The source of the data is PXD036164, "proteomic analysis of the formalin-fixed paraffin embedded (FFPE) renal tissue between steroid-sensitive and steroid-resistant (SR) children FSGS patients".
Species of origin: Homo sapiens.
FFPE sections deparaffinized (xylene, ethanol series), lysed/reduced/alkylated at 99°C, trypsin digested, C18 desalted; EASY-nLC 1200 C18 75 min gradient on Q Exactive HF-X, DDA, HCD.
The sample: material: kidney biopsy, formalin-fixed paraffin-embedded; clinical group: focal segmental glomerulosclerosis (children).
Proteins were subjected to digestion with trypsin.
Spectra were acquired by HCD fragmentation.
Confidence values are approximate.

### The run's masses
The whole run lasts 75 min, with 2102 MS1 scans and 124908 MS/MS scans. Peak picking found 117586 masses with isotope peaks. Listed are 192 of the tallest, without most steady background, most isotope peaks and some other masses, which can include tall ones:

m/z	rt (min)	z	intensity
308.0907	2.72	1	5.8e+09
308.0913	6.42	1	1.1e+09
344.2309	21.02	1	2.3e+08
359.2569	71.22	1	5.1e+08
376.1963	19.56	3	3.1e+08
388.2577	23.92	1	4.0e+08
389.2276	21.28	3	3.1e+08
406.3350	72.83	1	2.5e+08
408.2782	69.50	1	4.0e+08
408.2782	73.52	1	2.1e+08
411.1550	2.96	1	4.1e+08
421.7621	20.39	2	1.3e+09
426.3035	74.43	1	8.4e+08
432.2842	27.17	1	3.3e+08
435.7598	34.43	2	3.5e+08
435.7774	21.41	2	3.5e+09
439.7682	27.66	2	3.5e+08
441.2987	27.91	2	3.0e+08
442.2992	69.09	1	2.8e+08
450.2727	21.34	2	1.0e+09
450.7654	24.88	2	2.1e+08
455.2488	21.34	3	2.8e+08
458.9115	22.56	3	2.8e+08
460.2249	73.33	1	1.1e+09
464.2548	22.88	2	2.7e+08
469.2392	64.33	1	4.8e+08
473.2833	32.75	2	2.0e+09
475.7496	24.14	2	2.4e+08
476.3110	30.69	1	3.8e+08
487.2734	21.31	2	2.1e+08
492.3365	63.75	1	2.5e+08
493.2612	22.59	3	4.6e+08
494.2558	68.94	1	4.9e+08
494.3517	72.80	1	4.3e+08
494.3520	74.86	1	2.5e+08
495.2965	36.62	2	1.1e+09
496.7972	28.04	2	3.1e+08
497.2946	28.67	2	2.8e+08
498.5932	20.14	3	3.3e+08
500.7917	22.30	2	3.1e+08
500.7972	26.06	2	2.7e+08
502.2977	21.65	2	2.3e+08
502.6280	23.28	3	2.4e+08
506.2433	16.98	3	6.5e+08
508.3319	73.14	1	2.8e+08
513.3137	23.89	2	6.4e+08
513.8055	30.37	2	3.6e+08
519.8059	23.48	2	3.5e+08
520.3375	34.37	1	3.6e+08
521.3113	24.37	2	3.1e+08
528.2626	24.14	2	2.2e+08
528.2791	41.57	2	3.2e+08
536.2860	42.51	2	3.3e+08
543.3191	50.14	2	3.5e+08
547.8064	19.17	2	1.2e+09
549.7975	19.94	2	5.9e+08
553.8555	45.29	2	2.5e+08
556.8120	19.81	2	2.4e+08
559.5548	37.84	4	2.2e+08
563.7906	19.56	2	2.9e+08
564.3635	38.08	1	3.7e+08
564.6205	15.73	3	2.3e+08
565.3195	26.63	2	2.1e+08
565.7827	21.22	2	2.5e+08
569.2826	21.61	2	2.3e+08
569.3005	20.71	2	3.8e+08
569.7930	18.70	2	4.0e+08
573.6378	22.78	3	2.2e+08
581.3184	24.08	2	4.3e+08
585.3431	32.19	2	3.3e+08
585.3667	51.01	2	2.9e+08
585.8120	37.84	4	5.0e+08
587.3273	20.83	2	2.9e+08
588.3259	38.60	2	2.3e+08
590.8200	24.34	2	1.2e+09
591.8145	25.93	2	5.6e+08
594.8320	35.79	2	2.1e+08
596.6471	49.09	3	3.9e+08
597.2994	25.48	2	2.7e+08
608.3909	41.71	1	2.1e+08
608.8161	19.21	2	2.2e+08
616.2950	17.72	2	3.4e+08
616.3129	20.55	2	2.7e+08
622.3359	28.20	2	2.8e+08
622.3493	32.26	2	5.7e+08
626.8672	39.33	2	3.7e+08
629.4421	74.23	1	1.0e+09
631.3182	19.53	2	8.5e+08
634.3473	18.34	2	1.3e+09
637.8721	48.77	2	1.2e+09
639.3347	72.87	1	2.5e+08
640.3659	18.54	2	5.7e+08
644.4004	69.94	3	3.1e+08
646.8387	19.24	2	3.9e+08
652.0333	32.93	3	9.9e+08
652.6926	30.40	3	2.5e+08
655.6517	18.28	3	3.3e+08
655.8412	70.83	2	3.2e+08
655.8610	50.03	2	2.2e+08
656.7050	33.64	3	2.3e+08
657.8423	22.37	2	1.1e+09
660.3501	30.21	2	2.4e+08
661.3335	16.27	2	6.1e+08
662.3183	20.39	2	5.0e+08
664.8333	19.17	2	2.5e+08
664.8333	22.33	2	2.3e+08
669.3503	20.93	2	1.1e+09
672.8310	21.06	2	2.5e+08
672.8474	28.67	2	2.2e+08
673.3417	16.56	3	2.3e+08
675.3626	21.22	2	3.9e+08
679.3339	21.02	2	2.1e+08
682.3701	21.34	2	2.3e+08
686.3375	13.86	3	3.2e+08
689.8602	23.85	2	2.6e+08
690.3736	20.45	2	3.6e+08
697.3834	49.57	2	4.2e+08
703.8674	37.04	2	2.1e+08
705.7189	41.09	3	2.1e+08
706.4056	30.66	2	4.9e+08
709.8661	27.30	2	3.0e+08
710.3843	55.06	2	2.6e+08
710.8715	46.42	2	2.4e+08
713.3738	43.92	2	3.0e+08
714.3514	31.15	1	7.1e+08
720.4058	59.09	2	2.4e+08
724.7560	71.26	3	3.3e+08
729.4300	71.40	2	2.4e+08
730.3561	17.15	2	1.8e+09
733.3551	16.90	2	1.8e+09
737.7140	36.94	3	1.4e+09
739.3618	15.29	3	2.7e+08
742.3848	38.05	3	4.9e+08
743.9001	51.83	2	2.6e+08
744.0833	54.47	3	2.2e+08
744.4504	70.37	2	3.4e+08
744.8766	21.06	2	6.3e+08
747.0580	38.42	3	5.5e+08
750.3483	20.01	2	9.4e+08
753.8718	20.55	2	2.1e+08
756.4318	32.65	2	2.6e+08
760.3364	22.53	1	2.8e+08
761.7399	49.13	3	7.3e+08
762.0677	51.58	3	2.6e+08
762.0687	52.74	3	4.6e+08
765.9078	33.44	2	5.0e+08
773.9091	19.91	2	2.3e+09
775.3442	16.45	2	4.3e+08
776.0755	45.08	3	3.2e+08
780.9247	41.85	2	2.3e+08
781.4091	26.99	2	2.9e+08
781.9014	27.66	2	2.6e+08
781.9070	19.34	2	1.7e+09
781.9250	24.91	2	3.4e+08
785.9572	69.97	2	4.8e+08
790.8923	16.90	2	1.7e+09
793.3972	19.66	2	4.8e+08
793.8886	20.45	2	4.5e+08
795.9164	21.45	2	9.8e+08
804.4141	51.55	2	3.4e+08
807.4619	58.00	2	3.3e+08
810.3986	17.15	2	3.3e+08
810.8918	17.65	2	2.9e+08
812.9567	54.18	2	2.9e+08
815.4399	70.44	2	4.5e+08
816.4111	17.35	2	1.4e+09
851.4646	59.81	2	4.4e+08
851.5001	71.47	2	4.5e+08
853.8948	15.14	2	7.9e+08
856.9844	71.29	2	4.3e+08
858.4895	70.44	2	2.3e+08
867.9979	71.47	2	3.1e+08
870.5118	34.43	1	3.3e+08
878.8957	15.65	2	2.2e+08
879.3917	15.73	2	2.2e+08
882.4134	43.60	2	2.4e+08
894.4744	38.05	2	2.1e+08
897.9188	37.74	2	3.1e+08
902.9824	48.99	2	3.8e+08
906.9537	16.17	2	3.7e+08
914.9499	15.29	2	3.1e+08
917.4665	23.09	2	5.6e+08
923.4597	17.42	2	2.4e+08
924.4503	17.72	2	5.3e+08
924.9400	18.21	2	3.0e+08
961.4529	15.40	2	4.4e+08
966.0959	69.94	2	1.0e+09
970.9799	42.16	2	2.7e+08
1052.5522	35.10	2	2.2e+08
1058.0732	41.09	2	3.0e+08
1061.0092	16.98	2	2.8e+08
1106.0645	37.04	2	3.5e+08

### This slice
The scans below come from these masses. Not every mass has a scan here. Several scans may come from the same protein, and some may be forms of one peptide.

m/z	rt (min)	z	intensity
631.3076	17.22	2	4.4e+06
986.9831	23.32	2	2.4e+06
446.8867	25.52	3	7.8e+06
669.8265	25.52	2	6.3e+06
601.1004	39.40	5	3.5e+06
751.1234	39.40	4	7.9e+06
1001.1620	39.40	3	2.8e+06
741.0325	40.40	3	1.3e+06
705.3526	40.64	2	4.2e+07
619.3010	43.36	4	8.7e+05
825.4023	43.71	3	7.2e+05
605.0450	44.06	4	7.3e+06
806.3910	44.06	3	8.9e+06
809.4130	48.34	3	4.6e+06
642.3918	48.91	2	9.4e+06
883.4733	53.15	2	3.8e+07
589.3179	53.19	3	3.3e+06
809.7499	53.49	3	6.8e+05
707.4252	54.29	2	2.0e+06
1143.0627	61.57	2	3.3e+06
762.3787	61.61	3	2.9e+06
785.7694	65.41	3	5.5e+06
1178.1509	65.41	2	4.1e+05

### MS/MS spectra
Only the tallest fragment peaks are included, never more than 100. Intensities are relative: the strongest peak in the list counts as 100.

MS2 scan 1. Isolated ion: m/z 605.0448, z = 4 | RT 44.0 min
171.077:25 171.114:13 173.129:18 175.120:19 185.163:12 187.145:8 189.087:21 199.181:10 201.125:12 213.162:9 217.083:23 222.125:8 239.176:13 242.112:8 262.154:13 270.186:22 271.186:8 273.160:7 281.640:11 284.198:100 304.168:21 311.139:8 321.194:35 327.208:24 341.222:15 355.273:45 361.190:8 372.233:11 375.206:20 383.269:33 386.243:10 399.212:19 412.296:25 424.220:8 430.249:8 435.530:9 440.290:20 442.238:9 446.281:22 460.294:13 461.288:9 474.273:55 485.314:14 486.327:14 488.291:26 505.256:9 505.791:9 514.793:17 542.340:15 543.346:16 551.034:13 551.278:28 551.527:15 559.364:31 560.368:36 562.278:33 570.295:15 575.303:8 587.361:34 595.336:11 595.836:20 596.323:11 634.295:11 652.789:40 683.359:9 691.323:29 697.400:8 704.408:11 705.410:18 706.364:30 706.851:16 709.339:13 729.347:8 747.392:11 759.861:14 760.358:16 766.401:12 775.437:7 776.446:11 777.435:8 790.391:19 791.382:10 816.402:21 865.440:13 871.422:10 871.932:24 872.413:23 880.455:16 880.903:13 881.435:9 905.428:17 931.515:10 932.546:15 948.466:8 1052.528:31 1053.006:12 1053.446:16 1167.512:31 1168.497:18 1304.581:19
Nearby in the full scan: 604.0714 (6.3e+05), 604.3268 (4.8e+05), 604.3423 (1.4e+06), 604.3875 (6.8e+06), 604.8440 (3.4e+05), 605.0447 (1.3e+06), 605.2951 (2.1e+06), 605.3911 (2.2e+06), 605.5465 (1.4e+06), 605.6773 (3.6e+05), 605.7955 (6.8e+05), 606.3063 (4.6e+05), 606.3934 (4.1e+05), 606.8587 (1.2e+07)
Matched peaks:
175.120	y1+
262.154	y2+
399.212	y3+
562.278	y4+
281.640	y4++
691.323	y5+
790.391	y6+
905.428	y7+
1167.512	y9+
1304.581	y10+
652.789	y10++
435.530	y10+++
709.339	y11++
759.861	y12++
816.402	y13++
1052.528	y18++
217.083	b2+
871.422	y14-H2O++
871.932	y14-NH3++
881.435	b9-H2O+
189.087	a2+
570.295	internal-PGSSIQ
760.358	y12++ iso1
ID: TDPGSSIQLTIHDFDVEYHSR (prob. 0.99)
Protein: Cubilin (CUBN, O60494)

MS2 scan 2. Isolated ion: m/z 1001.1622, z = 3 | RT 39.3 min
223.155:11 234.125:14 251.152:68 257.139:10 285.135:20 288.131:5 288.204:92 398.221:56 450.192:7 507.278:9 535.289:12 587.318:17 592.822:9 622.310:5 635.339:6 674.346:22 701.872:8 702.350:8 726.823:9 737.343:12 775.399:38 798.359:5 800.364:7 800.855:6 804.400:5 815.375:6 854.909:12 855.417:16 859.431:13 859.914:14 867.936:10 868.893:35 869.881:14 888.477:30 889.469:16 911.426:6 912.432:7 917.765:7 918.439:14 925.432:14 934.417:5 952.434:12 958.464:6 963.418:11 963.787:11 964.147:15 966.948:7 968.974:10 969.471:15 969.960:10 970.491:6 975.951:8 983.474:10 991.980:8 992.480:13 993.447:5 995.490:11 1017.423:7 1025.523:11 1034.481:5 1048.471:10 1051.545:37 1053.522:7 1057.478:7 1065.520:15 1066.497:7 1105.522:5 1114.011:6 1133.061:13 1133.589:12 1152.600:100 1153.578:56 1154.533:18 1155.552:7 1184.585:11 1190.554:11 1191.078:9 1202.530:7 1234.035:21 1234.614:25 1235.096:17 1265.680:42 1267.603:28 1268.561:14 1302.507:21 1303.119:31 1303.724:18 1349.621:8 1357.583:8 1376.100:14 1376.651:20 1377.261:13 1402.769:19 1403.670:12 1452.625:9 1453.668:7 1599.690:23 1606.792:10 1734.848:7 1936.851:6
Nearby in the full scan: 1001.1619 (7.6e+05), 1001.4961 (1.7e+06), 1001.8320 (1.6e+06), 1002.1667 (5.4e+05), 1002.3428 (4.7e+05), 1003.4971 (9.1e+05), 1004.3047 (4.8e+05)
Matched peaks:
288.204	y2+
587.318	y5+
674.346	y6+
775.399	y7+
888.477	y8+
1051.545	y9+
1152.600	y10+
1265.680	y11+
701.872	y12++
1606.792	y14+
1734.848	y15+
867.936	y15++
968.974	y17++
1025.523	y18++
1133.061	y20++
1190.554	y21++
251.152	b2+
398.221	b3+
622.310	b5+
737.343	b6+
952.434	b8+
1065.520	b9+
1452.625	b13+
726.823	b13++
1599.690	b14+
800.364	b14++
868.893	b15++
925.432	b16++
975.951	b17++
1057.478	b18++
1114.011	b19++
859.431	y15-NH3++
934.417	b8-H2O+
1048.471	b9-NH3+
966.948	b17-H2O++
1105.522	b19-NH3++
1155.552	b20-H2O++
223.155	a2+
995.490	precursor-NH3+++
257.139	internal-HF-CO
285.135	internal-HF
969.471	y17++ iso1
ID: IHFHSDSQISDQGFHITYLTSPSDLR (prob. 0.99)
Protein: Cubilin (CUBN, O60494)

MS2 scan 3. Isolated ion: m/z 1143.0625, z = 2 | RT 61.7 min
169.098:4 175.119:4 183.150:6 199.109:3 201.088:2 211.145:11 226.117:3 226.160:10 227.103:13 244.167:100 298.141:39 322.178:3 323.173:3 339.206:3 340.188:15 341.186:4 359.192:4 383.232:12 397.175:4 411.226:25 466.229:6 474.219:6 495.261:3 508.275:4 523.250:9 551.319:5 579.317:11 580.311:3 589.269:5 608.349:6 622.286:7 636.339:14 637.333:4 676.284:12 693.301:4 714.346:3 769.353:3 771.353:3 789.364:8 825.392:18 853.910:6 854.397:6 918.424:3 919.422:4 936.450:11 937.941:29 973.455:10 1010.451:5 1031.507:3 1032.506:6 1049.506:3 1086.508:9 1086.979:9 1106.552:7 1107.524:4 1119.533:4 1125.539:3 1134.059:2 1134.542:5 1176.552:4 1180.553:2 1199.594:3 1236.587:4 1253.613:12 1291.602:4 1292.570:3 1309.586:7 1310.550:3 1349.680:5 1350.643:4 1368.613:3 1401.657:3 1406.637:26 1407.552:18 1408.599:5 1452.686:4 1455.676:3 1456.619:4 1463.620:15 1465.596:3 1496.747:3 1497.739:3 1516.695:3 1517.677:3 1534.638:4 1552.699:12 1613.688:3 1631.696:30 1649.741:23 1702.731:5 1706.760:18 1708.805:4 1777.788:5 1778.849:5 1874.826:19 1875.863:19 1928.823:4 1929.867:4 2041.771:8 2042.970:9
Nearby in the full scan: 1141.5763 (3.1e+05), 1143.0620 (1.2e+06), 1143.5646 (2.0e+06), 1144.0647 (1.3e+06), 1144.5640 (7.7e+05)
Matched peaks:
244.167	y2+
359.192	y3+
474.219	y4+
676.284	y6+
789.364	y7+
1049.506	y9+
1106.552	y10+
1253.613	y11+
1368.613	y12+
1455.676	y13+
1552.699	y14+
1649.741	y15+
825.392	y15++
1706.760	y16+
853.910	y16++
937.941	y18++
973.455	y19++
1086.508	y21++
211.145	b2+
340.188	b3+
411.226	b4+
508.275	b5+
579.317	b6+
636.339	b7+
1032.506	b11+
1236.587	b13+
1349.680	b14+
1496.747	b15+
341.186	y3-H2O+
771.353	y7-H2O+
918.424	y8-H2O+
919.422	y8-NH3+
1031.507	y9-H2O+
1350.643	y12-H2O+
322.178	b3-H2O+
183.150	a2+
383.232	a4+
551.319	a6+
1134.059	precursor-H2O++
1134.542	precursor-NH3++
169.098	internal-AP
199.109	internal-PE-CO
201.088	internal-EA
227.103	internal-PE
298.141	internal-PEA
323.173	internal-PAGP
397.175	internal-PPSD
466.229	internal-PEAPA
523.250	internal-PEAPAG
1497.739	b15+ iso1
ID: IPEAPAGPPSDFGLFLSDDDPK (prob. 0.99)
Protein: Talin-1 (TLN1, Q9Y490)

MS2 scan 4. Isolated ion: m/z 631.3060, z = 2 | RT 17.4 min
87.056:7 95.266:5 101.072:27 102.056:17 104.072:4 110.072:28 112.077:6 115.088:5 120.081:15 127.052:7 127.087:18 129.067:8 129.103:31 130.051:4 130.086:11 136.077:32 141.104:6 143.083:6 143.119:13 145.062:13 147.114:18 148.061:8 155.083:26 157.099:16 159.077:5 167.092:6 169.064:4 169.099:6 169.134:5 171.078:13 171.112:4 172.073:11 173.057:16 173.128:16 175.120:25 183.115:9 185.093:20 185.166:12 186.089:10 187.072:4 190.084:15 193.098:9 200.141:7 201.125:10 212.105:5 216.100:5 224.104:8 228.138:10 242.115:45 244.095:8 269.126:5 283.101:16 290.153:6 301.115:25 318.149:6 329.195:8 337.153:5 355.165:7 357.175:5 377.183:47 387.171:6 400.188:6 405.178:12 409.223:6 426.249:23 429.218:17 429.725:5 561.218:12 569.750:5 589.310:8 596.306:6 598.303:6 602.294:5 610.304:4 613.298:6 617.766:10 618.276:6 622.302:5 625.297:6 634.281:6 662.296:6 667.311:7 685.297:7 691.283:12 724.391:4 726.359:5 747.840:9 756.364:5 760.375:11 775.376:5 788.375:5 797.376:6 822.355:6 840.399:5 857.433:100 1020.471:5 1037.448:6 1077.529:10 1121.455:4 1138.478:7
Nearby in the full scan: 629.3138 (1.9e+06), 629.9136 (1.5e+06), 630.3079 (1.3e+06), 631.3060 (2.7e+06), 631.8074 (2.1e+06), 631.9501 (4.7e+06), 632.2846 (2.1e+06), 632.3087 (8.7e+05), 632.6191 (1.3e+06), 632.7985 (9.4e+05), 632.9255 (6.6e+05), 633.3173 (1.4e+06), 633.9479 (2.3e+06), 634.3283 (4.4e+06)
Matched peaks:
175.120	y1+
329.195	y3+
426.249	y4+
589.310	y5+
760.375	y7+
857.433	y8+
429.218	y8++
1077.529	y10+
185.093	b2+
242.115	b3+
405.178	b4+
409.223	y4-NH3+
840.399	y8-NH3+
224.104	b3-H2O+
387.171	b4-H2O+
157.099	a2+
377.183	a4+
622.302	precursor-H2O++
269.126	internal-PGN
318.149	internal-PGY
87.056	immonium N
136.077	immonium Y
ID: SPGYPGNYPPGR (prob. 0.99)
Protein: Cubilin (CUBN, O60494)

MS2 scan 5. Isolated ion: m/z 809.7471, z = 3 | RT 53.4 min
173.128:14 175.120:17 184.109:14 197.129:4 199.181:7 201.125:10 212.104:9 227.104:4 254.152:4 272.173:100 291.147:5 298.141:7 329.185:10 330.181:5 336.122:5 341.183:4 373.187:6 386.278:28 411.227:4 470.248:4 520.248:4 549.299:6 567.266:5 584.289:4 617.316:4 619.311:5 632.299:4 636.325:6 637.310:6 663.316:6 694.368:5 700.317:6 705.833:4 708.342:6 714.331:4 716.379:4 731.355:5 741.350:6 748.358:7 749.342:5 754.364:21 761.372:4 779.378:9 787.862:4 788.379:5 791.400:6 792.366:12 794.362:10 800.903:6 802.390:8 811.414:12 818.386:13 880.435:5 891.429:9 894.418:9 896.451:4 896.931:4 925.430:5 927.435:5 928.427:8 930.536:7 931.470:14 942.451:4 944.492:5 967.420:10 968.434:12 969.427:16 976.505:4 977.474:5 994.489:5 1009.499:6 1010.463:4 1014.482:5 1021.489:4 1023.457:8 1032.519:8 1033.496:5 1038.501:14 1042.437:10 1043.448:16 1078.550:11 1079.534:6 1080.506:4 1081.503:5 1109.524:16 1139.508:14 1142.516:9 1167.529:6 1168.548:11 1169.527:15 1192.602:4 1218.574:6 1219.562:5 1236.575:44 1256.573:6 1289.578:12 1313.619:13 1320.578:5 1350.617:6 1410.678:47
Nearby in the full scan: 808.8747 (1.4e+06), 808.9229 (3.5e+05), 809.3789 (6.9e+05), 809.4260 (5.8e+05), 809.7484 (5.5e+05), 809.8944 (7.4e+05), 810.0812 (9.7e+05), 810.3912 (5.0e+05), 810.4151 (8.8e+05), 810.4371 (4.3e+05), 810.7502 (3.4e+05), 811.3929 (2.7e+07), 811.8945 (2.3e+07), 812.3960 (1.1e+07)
Matched peaks:
386.278	y3+
731.355	y6+
818.386	y7+
931.470	y8+
1078.550	y9+
896.451	y16++
411.227	b4+
636.325	b7+
1032.519	b11+
1236.575	b13+
714.331	y6-NH3+
1014.482	b11-H2O+
1218.574	b13-H2O+
ID: IPEAPAGPPSDFGLFLSDDDPK[Methyl]K (prob. 0.35)
Protein: Talin-1 (TLN1, Q9Y490), if the peptide is right

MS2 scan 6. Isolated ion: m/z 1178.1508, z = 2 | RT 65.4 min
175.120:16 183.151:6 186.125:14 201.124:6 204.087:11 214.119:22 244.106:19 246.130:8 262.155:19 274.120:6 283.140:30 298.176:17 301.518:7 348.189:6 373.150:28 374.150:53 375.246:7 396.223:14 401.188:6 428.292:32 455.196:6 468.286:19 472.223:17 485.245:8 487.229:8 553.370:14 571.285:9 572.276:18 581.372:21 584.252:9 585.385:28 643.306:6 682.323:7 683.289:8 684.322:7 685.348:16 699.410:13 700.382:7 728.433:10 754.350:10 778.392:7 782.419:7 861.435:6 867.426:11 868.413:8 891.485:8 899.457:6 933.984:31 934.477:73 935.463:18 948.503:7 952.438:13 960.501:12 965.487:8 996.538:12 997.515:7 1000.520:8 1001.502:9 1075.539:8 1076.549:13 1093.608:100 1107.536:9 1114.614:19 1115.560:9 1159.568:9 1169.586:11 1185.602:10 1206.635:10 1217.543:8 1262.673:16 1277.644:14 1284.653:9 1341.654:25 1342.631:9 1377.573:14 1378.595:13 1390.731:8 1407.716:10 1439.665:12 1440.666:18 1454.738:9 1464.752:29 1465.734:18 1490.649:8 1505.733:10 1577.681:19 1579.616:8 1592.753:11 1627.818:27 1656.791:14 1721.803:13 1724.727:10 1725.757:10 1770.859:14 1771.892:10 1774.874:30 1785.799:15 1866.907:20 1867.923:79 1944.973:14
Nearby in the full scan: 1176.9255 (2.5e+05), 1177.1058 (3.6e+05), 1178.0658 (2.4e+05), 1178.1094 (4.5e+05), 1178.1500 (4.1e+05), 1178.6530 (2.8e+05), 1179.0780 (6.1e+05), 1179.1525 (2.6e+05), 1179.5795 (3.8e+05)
Matched peaks:
348.189	y3+
485.245	y4+
572.276	y5+
996.538	y9+
1093.608	y10+
1464.752	y14+
1627.818	y15+
298.176	b3+
468.286	b5+
581.372	b6+
728.433	b7+
891.485	b8+
948.503	b9+
1262.673	b12+
1390.731	y13-NH3+
553.370	a6+
ID: SPLLGIFYGSNLPPTIISHSNK (prob. 0.99)
Protein: Cubilin (CUBN, O60494)
Likely interfering peptide: VLGPYTFSIC[Carbamidomethyl]DTSNFSDYIR, charge 2, m/z 1178.06; its peaks: y1+ 175.120, y10+ 1217.543, y11+ 1377.573, y12+ 1490.649, y13+ 1577.681

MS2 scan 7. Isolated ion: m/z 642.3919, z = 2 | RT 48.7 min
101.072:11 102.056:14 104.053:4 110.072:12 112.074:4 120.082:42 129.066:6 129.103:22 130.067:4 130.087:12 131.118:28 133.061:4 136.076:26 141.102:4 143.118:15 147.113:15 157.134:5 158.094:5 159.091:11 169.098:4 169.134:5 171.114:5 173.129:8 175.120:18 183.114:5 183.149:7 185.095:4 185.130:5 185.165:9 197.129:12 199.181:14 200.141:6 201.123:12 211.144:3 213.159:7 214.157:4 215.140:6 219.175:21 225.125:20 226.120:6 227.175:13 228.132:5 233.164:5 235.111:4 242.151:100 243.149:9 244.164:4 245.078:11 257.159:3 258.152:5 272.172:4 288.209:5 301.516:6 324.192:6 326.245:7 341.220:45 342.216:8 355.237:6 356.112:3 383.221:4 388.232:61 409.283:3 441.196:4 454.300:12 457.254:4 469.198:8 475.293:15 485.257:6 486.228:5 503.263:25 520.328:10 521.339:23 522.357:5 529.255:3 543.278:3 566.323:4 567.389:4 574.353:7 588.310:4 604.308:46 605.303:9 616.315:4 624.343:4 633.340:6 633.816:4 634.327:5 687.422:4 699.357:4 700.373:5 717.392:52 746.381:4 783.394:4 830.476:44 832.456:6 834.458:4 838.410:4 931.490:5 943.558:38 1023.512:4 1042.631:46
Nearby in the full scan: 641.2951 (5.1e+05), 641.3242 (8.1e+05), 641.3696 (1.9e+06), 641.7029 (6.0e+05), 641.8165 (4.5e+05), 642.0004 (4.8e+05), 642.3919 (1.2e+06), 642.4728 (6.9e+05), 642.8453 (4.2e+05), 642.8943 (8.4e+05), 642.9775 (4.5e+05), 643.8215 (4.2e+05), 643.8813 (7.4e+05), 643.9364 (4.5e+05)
Matched peaks:
175.120	y1+
388.232	y4+
503.263	y5+
604.308	y6+
717.392	y7+
830.476	y8+
943.558	y9+
1042.631	y10+
242.151	b2+
341.220	b3+
454.300	b4+
567.389	b5+
158.094	y1-NH3+
486.228	y5-NH3+
700.373	y7-NH3+
225.125	b2-NH3+
324.192	b3-NH3+
214.157	a2+
185.165	internal-VL-CO
197.129	internal-LT-H2O
199.181	internal-LL-CO
213.159	internal-VL
215.140	internal-LT
227.175	internal-LL
326.245	internal-VLL
101.072	immonium Q
ID: LQVLLLTDGVGR (prob. 0.99)
Protein: Cubilin (CUBN, O60494)

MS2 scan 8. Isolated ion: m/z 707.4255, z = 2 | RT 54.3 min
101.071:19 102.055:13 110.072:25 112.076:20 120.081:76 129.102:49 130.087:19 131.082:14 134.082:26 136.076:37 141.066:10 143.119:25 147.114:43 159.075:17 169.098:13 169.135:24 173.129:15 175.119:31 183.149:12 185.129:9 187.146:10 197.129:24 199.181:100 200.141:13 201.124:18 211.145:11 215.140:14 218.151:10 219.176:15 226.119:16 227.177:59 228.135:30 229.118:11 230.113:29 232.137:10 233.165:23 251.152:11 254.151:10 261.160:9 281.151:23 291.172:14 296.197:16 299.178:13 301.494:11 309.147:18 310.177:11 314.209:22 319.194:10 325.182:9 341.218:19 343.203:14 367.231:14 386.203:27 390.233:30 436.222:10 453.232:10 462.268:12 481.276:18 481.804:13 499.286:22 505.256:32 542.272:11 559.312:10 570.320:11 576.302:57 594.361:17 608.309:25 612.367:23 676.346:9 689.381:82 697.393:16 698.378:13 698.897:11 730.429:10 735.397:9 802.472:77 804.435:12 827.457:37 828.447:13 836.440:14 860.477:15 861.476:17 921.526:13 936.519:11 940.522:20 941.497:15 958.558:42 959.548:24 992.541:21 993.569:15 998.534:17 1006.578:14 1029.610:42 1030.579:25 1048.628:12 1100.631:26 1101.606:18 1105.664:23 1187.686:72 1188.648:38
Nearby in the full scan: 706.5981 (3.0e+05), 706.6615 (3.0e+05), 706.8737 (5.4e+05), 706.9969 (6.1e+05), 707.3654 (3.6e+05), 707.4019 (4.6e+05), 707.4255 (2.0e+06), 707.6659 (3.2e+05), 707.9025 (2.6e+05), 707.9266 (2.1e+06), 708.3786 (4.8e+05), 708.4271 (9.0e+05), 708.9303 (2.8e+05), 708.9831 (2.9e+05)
Matched peaks:
147.114	y1+
218.151	y2+
319.194	y3+
390.233	y4+
505.256	y5+
576.302	y6+
689.381	y7+
802.472	y8+
958.558	y9+
1029.610	y10+
1100.631	y11+
1187.686	y12+
227.177	b2+
314.209	b3+
612.367	b6+
129.102	y1-H2O+
130.087	y1-NH3+
200.141	y2-H2O+
201.124	y2-NH3+
296.197	b3-H2O+
367.231	b4-H2O+
594.361	b6-H2O+
1006.578	b10-H2O+
199.181	a2+
698.897	precursor-NH3++
230.113	internal-SAA
341.218	internal-AK[Formyl]I
386.203	internal-SAAK[Formyl]
ID: LLSAAK[Formyl]ILADATAK (prob. 0.90)
Protein: Talin-1 (TLN1, Q9Y490)

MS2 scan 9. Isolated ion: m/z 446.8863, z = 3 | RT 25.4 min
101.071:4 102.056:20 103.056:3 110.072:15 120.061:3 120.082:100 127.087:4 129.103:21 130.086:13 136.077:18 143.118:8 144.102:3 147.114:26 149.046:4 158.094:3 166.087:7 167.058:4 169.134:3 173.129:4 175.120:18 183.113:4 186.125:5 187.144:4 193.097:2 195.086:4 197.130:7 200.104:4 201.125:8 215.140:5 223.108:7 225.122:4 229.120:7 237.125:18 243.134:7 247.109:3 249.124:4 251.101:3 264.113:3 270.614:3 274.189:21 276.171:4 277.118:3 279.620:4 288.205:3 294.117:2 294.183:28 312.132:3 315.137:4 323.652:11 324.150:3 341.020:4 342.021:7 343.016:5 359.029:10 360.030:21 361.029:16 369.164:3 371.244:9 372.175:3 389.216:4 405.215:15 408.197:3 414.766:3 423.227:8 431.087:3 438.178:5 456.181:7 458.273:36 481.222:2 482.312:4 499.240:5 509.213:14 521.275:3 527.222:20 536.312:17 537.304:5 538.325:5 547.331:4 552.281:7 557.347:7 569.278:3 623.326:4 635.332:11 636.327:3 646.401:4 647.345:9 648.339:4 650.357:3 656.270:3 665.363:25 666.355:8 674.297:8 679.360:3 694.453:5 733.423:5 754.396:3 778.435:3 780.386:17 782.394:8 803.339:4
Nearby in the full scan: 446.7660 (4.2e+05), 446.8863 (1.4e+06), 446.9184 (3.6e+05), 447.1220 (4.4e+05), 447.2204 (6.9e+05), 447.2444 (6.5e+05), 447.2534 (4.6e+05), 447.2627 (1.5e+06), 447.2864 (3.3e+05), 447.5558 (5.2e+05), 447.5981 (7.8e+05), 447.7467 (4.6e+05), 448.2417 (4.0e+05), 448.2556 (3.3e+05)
Matched peaks:
147.114	y1+
294.183	y2+
423.227	y3+
536.312	y4+
665.363	y5+
312.132	b3+
456.181	b5+
527.222	b6+
264.113	b6++
674.297	b7+
803.339	b8+
129.103	y1-H2O+
130.086	y1-NH3+
276.171	y2-H2O+
405.215	y3-H2O+
647.345	y5-H2O+
438.178	b5-H2O+
509.213	b6-H2O+
102.056	immonium E
110.072	immonium H
120.082	immonium F
ID: SSHGSAFELEFK (prob. 0.99)
Protein: Cubilin (CUBN, O60494)
Likely interfering peptide: NVHGINFVSPVR, charge 3, m/z 446.92; its peaks: y1+ 175.120, y2+ 274.189, y3+ 371.244, y4+ 458.273, y5+ 557.347, b6+ 635.332, b7+ 782.394

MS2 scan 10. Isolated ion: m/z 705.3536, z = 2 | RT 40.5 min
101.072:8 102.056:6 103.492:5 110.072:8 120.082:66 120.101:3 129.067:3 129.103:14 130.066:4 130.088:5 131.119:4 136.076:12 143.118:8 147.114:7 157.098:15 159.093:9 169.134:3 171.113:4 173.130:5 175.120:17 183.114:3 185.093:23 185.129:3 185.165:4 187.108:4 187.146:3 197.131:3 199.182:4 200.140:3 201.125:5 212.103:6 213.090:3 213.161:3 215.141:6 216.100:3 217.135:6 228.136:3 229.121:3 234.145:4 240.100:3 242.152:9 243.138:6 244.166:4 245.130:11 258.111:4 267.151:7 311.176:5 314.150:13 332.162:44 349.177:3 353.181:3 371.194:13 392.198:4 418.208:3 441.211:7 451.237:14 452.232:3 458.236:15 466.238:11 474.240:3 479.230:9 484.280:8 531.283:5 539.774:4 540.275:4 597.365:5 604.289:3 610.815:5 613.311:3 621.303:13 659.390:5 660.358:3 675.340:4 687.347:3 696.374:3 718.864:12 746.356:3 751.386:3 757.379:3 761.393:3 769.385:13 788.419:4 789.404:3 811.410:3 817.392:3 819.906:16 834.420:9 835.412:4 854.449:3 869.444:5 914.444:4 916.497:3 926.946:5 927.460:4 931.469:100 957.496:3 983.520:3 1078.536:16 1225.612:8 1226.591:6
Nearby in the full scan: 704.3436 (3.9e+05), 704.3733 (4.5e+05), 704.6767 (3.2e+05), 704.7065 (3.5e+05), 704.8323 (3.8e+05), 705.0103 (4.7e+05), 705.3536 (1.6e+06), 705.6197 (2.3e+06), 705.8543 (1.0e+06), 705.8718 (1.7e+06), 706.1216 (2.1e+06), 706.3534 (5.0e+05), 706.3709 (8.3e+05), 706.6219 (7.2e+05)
Matched peaks:
175.120	y1+
458.236	y4+
621.303	y5+
834.420	y7+
931.469	y8+
466.238	y8++
1078.536	y9+
539.774	y9++
1225.612	y10+
613.311	y10++
185.093	b2+
332.162	b3+
479.230	b4+
789.404	b7+
441.211	y4-NH3+
817.392	y7-NH3+
914.444	y8-NH3+
314.150	b3-H2O+
157.098	a2+
451.237	a4+
212.103	internal-PN
217.135	internal-PF-CO
245.130	internal-PF
311.176	internal-PNV
392.198	internal-PFF
474.240	internal-PNVY
102.056	immonium E
120.082	immonium F
136.076	immonium Y
540.275	y9++ iso1
ID: SPFFPNVYPGER (prob. 0.99)
Protein: Cubilin (CUBN, O60494)

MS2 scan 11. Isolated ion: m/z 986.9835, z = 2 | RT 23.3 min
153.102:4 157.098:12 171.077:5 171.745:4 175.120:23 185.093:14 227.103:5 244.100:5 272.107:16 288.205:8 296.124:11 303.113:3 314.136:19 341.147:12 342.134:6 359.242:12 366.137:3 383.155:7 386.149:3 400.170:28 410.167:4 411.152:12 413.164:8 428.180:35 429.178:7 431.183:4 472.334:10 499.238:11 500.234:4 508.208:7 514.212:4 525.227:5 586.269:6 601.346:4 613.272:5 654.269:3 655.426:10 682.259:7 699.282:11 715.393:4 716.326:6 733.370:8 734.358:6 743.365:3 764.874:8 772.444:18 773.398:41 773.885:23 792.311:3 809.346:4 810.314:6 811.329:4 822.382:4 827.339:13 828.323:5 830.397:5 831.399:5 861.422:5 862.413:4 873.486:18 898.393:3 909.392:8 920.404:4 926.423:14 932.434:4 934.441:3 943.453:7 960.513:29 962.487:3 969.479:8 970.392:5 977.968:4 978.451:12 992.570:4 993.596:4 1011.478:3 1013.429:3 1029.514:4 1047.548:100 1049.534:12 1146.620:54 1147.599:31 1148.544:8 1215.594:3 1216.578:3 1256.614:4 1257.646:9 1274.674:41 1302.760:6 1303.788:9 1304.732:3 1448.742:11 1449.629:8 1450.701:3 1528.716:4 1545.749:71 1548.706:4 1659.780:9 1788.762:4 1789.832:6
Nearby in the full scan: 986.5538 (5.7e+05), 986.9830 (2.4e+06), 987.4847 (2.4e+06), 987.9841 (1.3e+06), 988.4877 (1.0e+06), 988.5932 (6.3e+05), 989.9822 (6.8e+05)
Matched peaks: none
ID: no peptide assigned

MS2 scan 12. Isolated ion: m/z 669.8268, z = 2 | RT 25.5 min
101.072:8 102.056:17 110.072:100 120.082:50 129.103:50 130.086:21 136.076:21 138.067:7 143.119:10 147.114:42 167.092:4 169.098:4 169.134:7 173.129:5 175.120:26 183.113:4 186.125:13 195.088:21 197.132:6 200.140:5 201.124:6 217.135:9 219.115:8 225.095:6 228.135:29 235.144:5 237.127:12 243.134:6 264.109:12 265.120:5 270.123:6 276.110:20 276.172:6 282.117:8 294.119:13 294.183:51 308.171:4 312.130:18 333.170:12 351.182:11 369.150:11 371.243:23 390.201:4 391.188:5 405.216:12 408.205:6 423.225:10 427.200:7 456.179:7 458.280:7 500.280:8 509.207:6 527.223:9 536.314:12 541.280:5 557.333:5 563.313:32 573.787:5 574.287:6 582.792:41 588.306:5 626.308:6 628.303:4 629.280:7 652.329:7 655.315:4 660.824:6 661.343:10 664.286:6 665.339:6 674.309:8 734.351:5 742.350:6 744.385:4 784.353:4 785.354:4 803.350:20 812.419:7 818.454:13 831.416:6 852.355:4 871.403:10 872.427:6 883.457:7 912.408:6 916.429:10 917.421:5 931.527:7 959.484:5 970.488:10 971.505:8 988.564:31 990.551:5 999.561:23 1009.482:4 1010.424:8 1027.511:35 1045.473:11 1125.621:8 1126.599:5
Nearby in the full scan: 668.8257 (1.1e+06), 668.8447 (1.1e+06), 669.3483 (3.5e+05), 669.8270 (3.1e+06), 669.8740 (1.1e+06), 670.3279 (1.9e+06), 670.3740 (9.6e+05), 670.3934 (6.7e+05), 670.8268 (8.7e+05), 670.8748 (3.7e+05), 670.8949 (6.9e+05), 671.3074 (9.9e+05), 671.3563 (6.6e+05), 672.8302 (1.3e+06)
Same neutral mass as scan 9, at another charge and at about the same time. The peaks in common include scan 9's b3+, b5+, b6+, b6++, y1+, y2+, y3+ and y4+.
Matched peaks:
147.114	y1+
294.183	y2+
423.225	y3+
536.314	y4+
665.339	y5+
812.419	y6+
883.457	y7+
970.488	y8+
1027.511	y9+
582.792	y10++
626.308	y11++
312.130	b3+
369.150	b4+
456.179	b5+
527.223	b6+
264.109	b6++
916.429	b9+
1045.473	b10+
129.103	y1-H2O+
130.086	y1-NH3+
276.172	y2-H2O+
405.216	y3-H2O+
1009.482	y9-H2O+
573.787	y10-H2O++
294.119	b3-H2O+
509.207	b6-H2O+
660.824	precursor-H2O++
167.092	internal-HG-CO
195.088	internal-HG
219.115	internal-AF
243.134	internal-EL
390.201	internal-FEL
102.056	immonium E
110.072	immonium H
120.082	immonium F
574.287	y10-H2O++ iso1
ID: SSHGSAFELEFK (prob. 0.99)
Protein: Cubilin (CUBN, O60494)
Likely interfering peptide: NVHGINFVSPVR, charge 2, m/z 669.87; its peaks: y1+ 175.120, y3+ 371.243, y7+ 818.454, y9+ 988.564, y10+ 1125.621

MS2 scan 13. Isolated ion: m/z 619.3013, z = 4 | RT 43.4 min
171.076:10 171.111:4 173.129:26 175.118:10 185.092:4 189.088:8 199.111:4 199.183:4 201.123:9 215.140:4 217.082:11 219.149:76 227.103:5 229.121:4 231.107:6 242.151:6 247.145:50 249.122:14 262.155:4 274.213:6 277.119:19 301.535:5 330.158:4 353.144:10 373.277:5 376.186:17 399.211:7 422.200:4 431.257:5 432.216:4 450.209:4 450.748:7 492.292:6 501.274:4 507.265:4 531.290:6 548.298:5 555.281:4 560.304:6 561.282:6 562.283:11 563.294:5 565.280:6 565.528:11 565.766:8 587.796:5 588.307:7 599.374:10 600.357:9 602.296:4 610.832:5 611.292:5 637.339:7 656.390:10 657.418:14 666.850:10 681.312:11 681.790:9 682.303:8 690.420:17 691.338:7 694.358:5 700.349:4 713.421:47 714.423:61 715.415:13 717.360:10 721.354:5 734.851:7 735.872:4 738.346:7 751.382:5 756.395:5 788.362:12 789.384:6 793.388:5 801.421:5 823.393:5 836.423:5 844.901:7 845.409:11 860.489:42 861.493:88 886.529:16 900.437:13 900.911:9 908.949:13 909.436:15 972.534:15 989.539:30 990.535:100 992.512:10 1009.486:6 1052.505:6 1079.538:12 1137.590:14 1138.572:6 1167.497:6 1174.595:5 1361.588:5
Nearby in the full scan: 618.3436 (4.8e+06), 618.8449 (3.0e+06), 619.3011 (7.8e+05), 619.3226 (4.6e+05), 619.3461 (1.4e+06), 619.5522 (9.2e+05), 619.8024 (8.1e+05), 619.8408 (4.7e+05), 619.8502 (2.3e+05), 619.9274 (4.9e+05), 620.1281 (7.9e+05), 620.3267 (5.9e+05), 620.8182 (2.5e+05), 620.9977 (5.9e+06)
Matched peaks:
175.118	y1+
262.155	y2+
399.211	y3+
562.283	y4+
231.107	y5+++
1167.497	y9+
1361.588	y10+
788.362	y12++
844.901	y13++
908.949	y14++
1052.505	y17++
565.280	y19++++
217.082	b2+
738.346	b19+++
900.437	y14-NH3++
353.144	b4-H2O+
189.088	a2+
565.528	y19++++ iso1
845.409	y13++ iso1
ID: TDPGSSIQLTIH[Carbamidomethyl]DFDVEYHSR (prob. 0.35)
Protein: Cubilin (CUBN, O60494), if the peptide is right

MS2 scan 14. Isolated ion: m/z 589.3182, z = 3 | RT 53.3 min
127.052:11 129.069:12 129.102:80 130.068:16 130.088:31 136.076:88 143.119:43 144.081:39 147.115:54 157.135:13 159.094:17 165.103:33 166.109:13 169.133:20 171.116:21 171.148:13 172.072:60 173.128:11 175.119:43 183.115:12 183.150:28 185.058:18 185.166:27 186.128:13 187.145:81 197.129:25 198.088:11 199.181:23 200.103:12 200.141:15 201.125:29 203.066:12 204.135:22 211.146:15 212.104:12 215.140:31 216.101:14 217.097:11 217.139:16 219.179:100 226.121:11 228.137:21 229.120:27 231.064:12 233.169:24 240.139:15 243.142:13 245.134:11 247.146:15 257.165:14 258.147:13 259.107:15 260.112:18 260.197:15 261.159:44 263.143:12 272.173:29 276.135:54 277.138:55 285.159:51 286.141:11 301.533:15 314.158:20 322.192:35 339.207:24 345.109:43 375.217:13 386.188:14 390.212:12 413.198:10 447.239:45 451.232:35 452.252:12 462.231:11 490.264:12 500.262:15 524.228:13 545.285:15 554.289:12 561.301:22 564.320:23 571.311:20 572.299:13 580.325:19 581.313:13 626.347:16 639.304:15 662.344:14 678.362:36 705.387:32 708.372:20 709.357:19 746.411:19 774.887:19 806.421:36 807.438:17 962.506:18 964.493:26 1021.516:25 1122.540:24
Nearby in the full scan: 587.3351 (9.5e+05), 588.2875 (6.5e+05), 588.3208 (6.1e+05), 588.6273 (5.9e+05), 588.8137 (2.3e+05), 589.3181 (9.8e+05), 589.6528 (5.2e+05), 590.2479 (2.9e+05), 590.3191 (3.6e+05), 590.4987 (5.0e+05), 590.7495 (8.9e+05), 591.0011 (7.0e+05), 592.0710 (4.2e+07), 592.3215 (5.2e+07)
Matched peaks:
175.119	y1+
322.192	y2+
451.232	y3+
226.121	y3++
564.320	y4+
678.362	y5+
806.421	y6+
964.493	y8+
1021.516	y9+
1122.540	y10+
172.072	b2+
285.159	b3+
257.165	a3+
ID: GNLVFLTGSAQNIEFR (prob. 0.99)
Protein: Cubilin (CUBN, O60494)

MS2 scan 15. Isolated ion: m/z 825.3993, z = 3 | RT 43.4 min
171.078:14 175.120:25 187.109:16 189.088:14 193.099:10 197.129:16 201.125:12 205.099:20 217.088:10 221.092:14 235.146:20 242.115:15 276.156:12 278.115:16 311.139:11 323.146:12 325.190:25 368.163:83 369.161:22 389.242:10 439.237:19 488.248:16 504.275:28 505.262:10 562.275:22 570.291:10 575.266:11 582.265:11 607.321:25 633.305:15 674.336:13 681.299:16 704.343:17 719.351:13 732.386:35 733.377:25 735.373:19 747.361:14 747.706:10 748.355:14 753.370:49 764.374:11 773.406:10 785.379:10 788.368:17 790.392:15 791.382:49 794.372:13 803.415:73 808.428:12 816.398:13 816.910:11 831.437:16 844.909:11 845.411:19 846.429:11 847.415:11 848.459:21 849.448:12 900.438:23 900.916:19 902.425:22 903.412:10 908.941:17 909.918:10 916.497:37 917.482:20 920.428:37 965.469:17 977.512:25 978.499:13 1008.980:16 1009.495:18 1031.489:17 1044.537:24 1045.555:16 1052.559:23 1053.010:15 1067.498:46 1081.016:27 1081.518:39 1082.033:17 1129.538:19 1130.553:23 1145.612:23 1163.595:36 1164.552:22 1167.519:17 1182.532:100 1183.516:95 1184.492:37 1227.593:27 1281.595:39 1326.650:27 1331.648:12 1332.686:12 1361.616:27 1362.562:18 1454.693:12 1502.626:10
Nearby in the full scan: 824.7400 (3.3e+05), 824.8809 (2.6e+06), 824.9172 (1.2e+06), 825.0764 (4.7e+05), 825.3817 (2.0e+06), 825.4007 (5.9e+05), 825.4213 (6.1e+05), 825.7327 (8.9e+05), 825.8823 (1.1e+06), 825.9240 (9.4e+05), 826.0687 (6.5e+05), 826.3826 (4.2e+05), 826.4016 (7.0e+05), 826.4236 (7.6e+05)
Matched peaks:
175.120	y1+
562.275	y4+
790.392	y6+
1167.519	y9+
681.299	y10++
788.368	y12++
844.909	y13++
908.941	y14++
965.469	y15++
1008.980	y16++
1081.016	y18++
1129.538	y19++
753.370	y19+++
785.379	b14++
900.438	y14-NH3++
189.088	a2+
845.411	y13++ iso1
1081.518	y18++ iso1
ID: TDPGSSIQLTIH[Carbamidomethyl]DFDVEYHSR (prob. 0.40)
Protein: Cubilin (CUBN, O60494), if the peptide is right

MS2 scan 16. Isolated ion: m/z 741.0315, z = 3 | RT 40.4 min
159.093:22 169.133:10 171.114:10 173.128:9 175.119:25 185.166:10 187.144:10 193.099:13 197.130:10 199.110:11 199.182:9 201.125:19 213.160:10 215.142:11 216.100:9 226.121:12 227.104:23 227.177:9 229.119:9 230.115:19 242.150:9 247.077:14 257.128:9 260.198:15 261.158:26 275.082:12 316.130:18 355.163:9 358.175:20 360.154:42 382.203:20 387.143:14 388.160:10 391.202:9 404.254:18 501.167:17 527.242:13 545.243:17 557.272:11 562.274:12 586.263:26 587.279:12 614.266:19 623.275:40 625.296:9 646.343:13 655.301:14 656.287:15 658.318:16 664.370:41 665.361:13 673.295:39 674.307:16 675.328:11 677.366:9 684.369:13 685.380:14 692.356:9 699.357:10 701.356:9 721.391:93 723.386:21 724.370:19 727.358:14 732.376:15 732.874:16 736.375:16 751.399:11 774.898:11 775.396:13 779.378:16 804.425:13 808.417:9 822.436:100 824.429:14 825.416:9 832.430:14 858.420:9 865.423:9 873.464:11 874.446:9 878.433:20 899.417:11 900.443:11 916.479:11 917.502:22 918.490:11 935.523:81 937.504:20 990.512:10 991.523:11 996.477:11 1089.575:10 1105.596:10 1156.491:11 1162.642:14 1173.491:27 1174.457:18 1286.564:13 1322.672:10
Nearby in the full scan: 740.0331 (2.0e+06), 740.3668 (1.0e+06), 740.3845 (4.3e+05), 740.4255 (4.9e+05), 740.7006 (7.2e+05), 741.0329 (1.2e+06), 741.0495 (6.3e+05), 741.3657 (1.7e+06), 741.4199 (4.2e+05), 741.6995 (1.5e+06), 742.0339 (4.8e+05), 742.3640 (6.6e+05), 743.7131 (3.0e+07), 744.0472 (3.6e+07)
Matched peaks:
260.198	y2+
404.254	y4+
664.370	y6+
721.391	y7+
822.436	y8+
935.523	y9+
1162.642	y12+
1322.672	y13+
774.898	y15++
316.130	b2+
545.243	b4+
673.295	b5+
1286.564	b11+
804.425	y8-H2O+
917.502	y9-H2O+
918.490	y9-NH3+
275.082	internal-C[Carbamidomethyl]GG
355.163	internal-QPE
358.175	internal-TQQ
614.266	internal-PEC[Carbamidomethyl]GGI
159.093	immonium W
775.396	y15++ iso1
ID: WETQQPEC[Carbamidomethyl]GGILTGPYGSIK (prob. 0.99)
Protein: Cubilin (CUBN, O60494)

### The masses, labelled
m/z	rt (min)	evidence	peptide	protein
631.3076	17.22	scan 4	SPGYPGNYPPGR	CUBN
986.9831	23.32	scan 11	unlabelled	-
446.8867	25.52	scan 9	SSHGSAFELEFK	CUBN
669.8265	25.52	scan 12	SSHGSAFELEFK	CUBN
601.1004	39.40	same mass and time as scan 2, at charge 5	IHFHSDSQISDQGFHITYLTSPSDLR	CUBN
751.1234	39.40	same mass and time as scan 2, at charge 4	IHFHSDSQISDQGFHITYLTSPSDLR	CUBN
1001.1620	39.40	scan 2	IHFHSDSQISDQGFHITYLTSPSDLR	CUBN
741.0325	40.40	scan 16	WETQQPEC[Carbamidomethyl]GGILTGPYGSIK	CUBN
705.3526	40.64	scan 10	SPFFPNVYPGER	CUBN
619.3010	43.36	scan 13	TDPGSSIQLTIH[Carbamidomethyl]DFDVEYHSR (only a guess)	CUBN, if the peptide is right
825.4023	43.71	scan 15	TDPGSSIQLTIH[Carbamidomethyl]DFDVEYHSR (only a guess)	CUBN, if the peptide is right
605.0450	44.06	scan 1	TDPGSSIQLTIHDFDVEYHSR	CUBN
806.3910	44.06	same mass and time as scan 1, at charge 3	TDPGSSIQLTIHDFDVEYHSR	CUBN
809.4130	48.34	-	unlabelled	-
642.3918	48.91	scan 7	LQVLLLTDGVGR	CUBN
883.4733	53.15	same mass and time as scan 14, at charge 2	GNLVFLTGSAQNIEFR	CUBN
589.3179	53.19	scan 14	GNLVFLTGSAQNIEFR	CUBN
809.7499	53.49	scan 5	IPEAPAGPPSDFGLFLSDDDPK[Methyl]K (only a guess)	TLN1, if the peptide is right
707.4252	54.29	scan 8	LLSAAK[Formyl]ILADATAK	TLN1
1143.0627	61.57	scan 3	IPEAPAGPPSDFGLFLSDDDPK	TLN1
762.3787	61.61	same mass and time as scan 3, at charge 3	IPEAPAGPPSDFGLFLSDDDPK	TLN1
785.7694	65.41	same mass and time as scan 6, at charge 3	SPLLGIFYGSNLPPTIISHSNK	CUBN
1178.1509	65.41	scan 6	SPLLGIFYGSNLPPTIISHSNK	CUBN

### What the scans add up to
- Scans 1, 2, 4, 6, 7, 9, 10, 12, 14 and 16: 9 peptides of Cubilin (CUBN, O60494). These scans cover residues 49-64, 583-614, 682-707, 829-840, 1117-1138, 1197-1208, 1366-1377 and 1423-1443 of its 3623 residues. Scans 13 and 15 may belong here too.
- Scans 3 and 8: 2 peptides of Talin-1 (TLN1, Q9Y490). These scans cover residues 36-57 and 856-869 of its 2541 residues. Scan 5 may belong here too.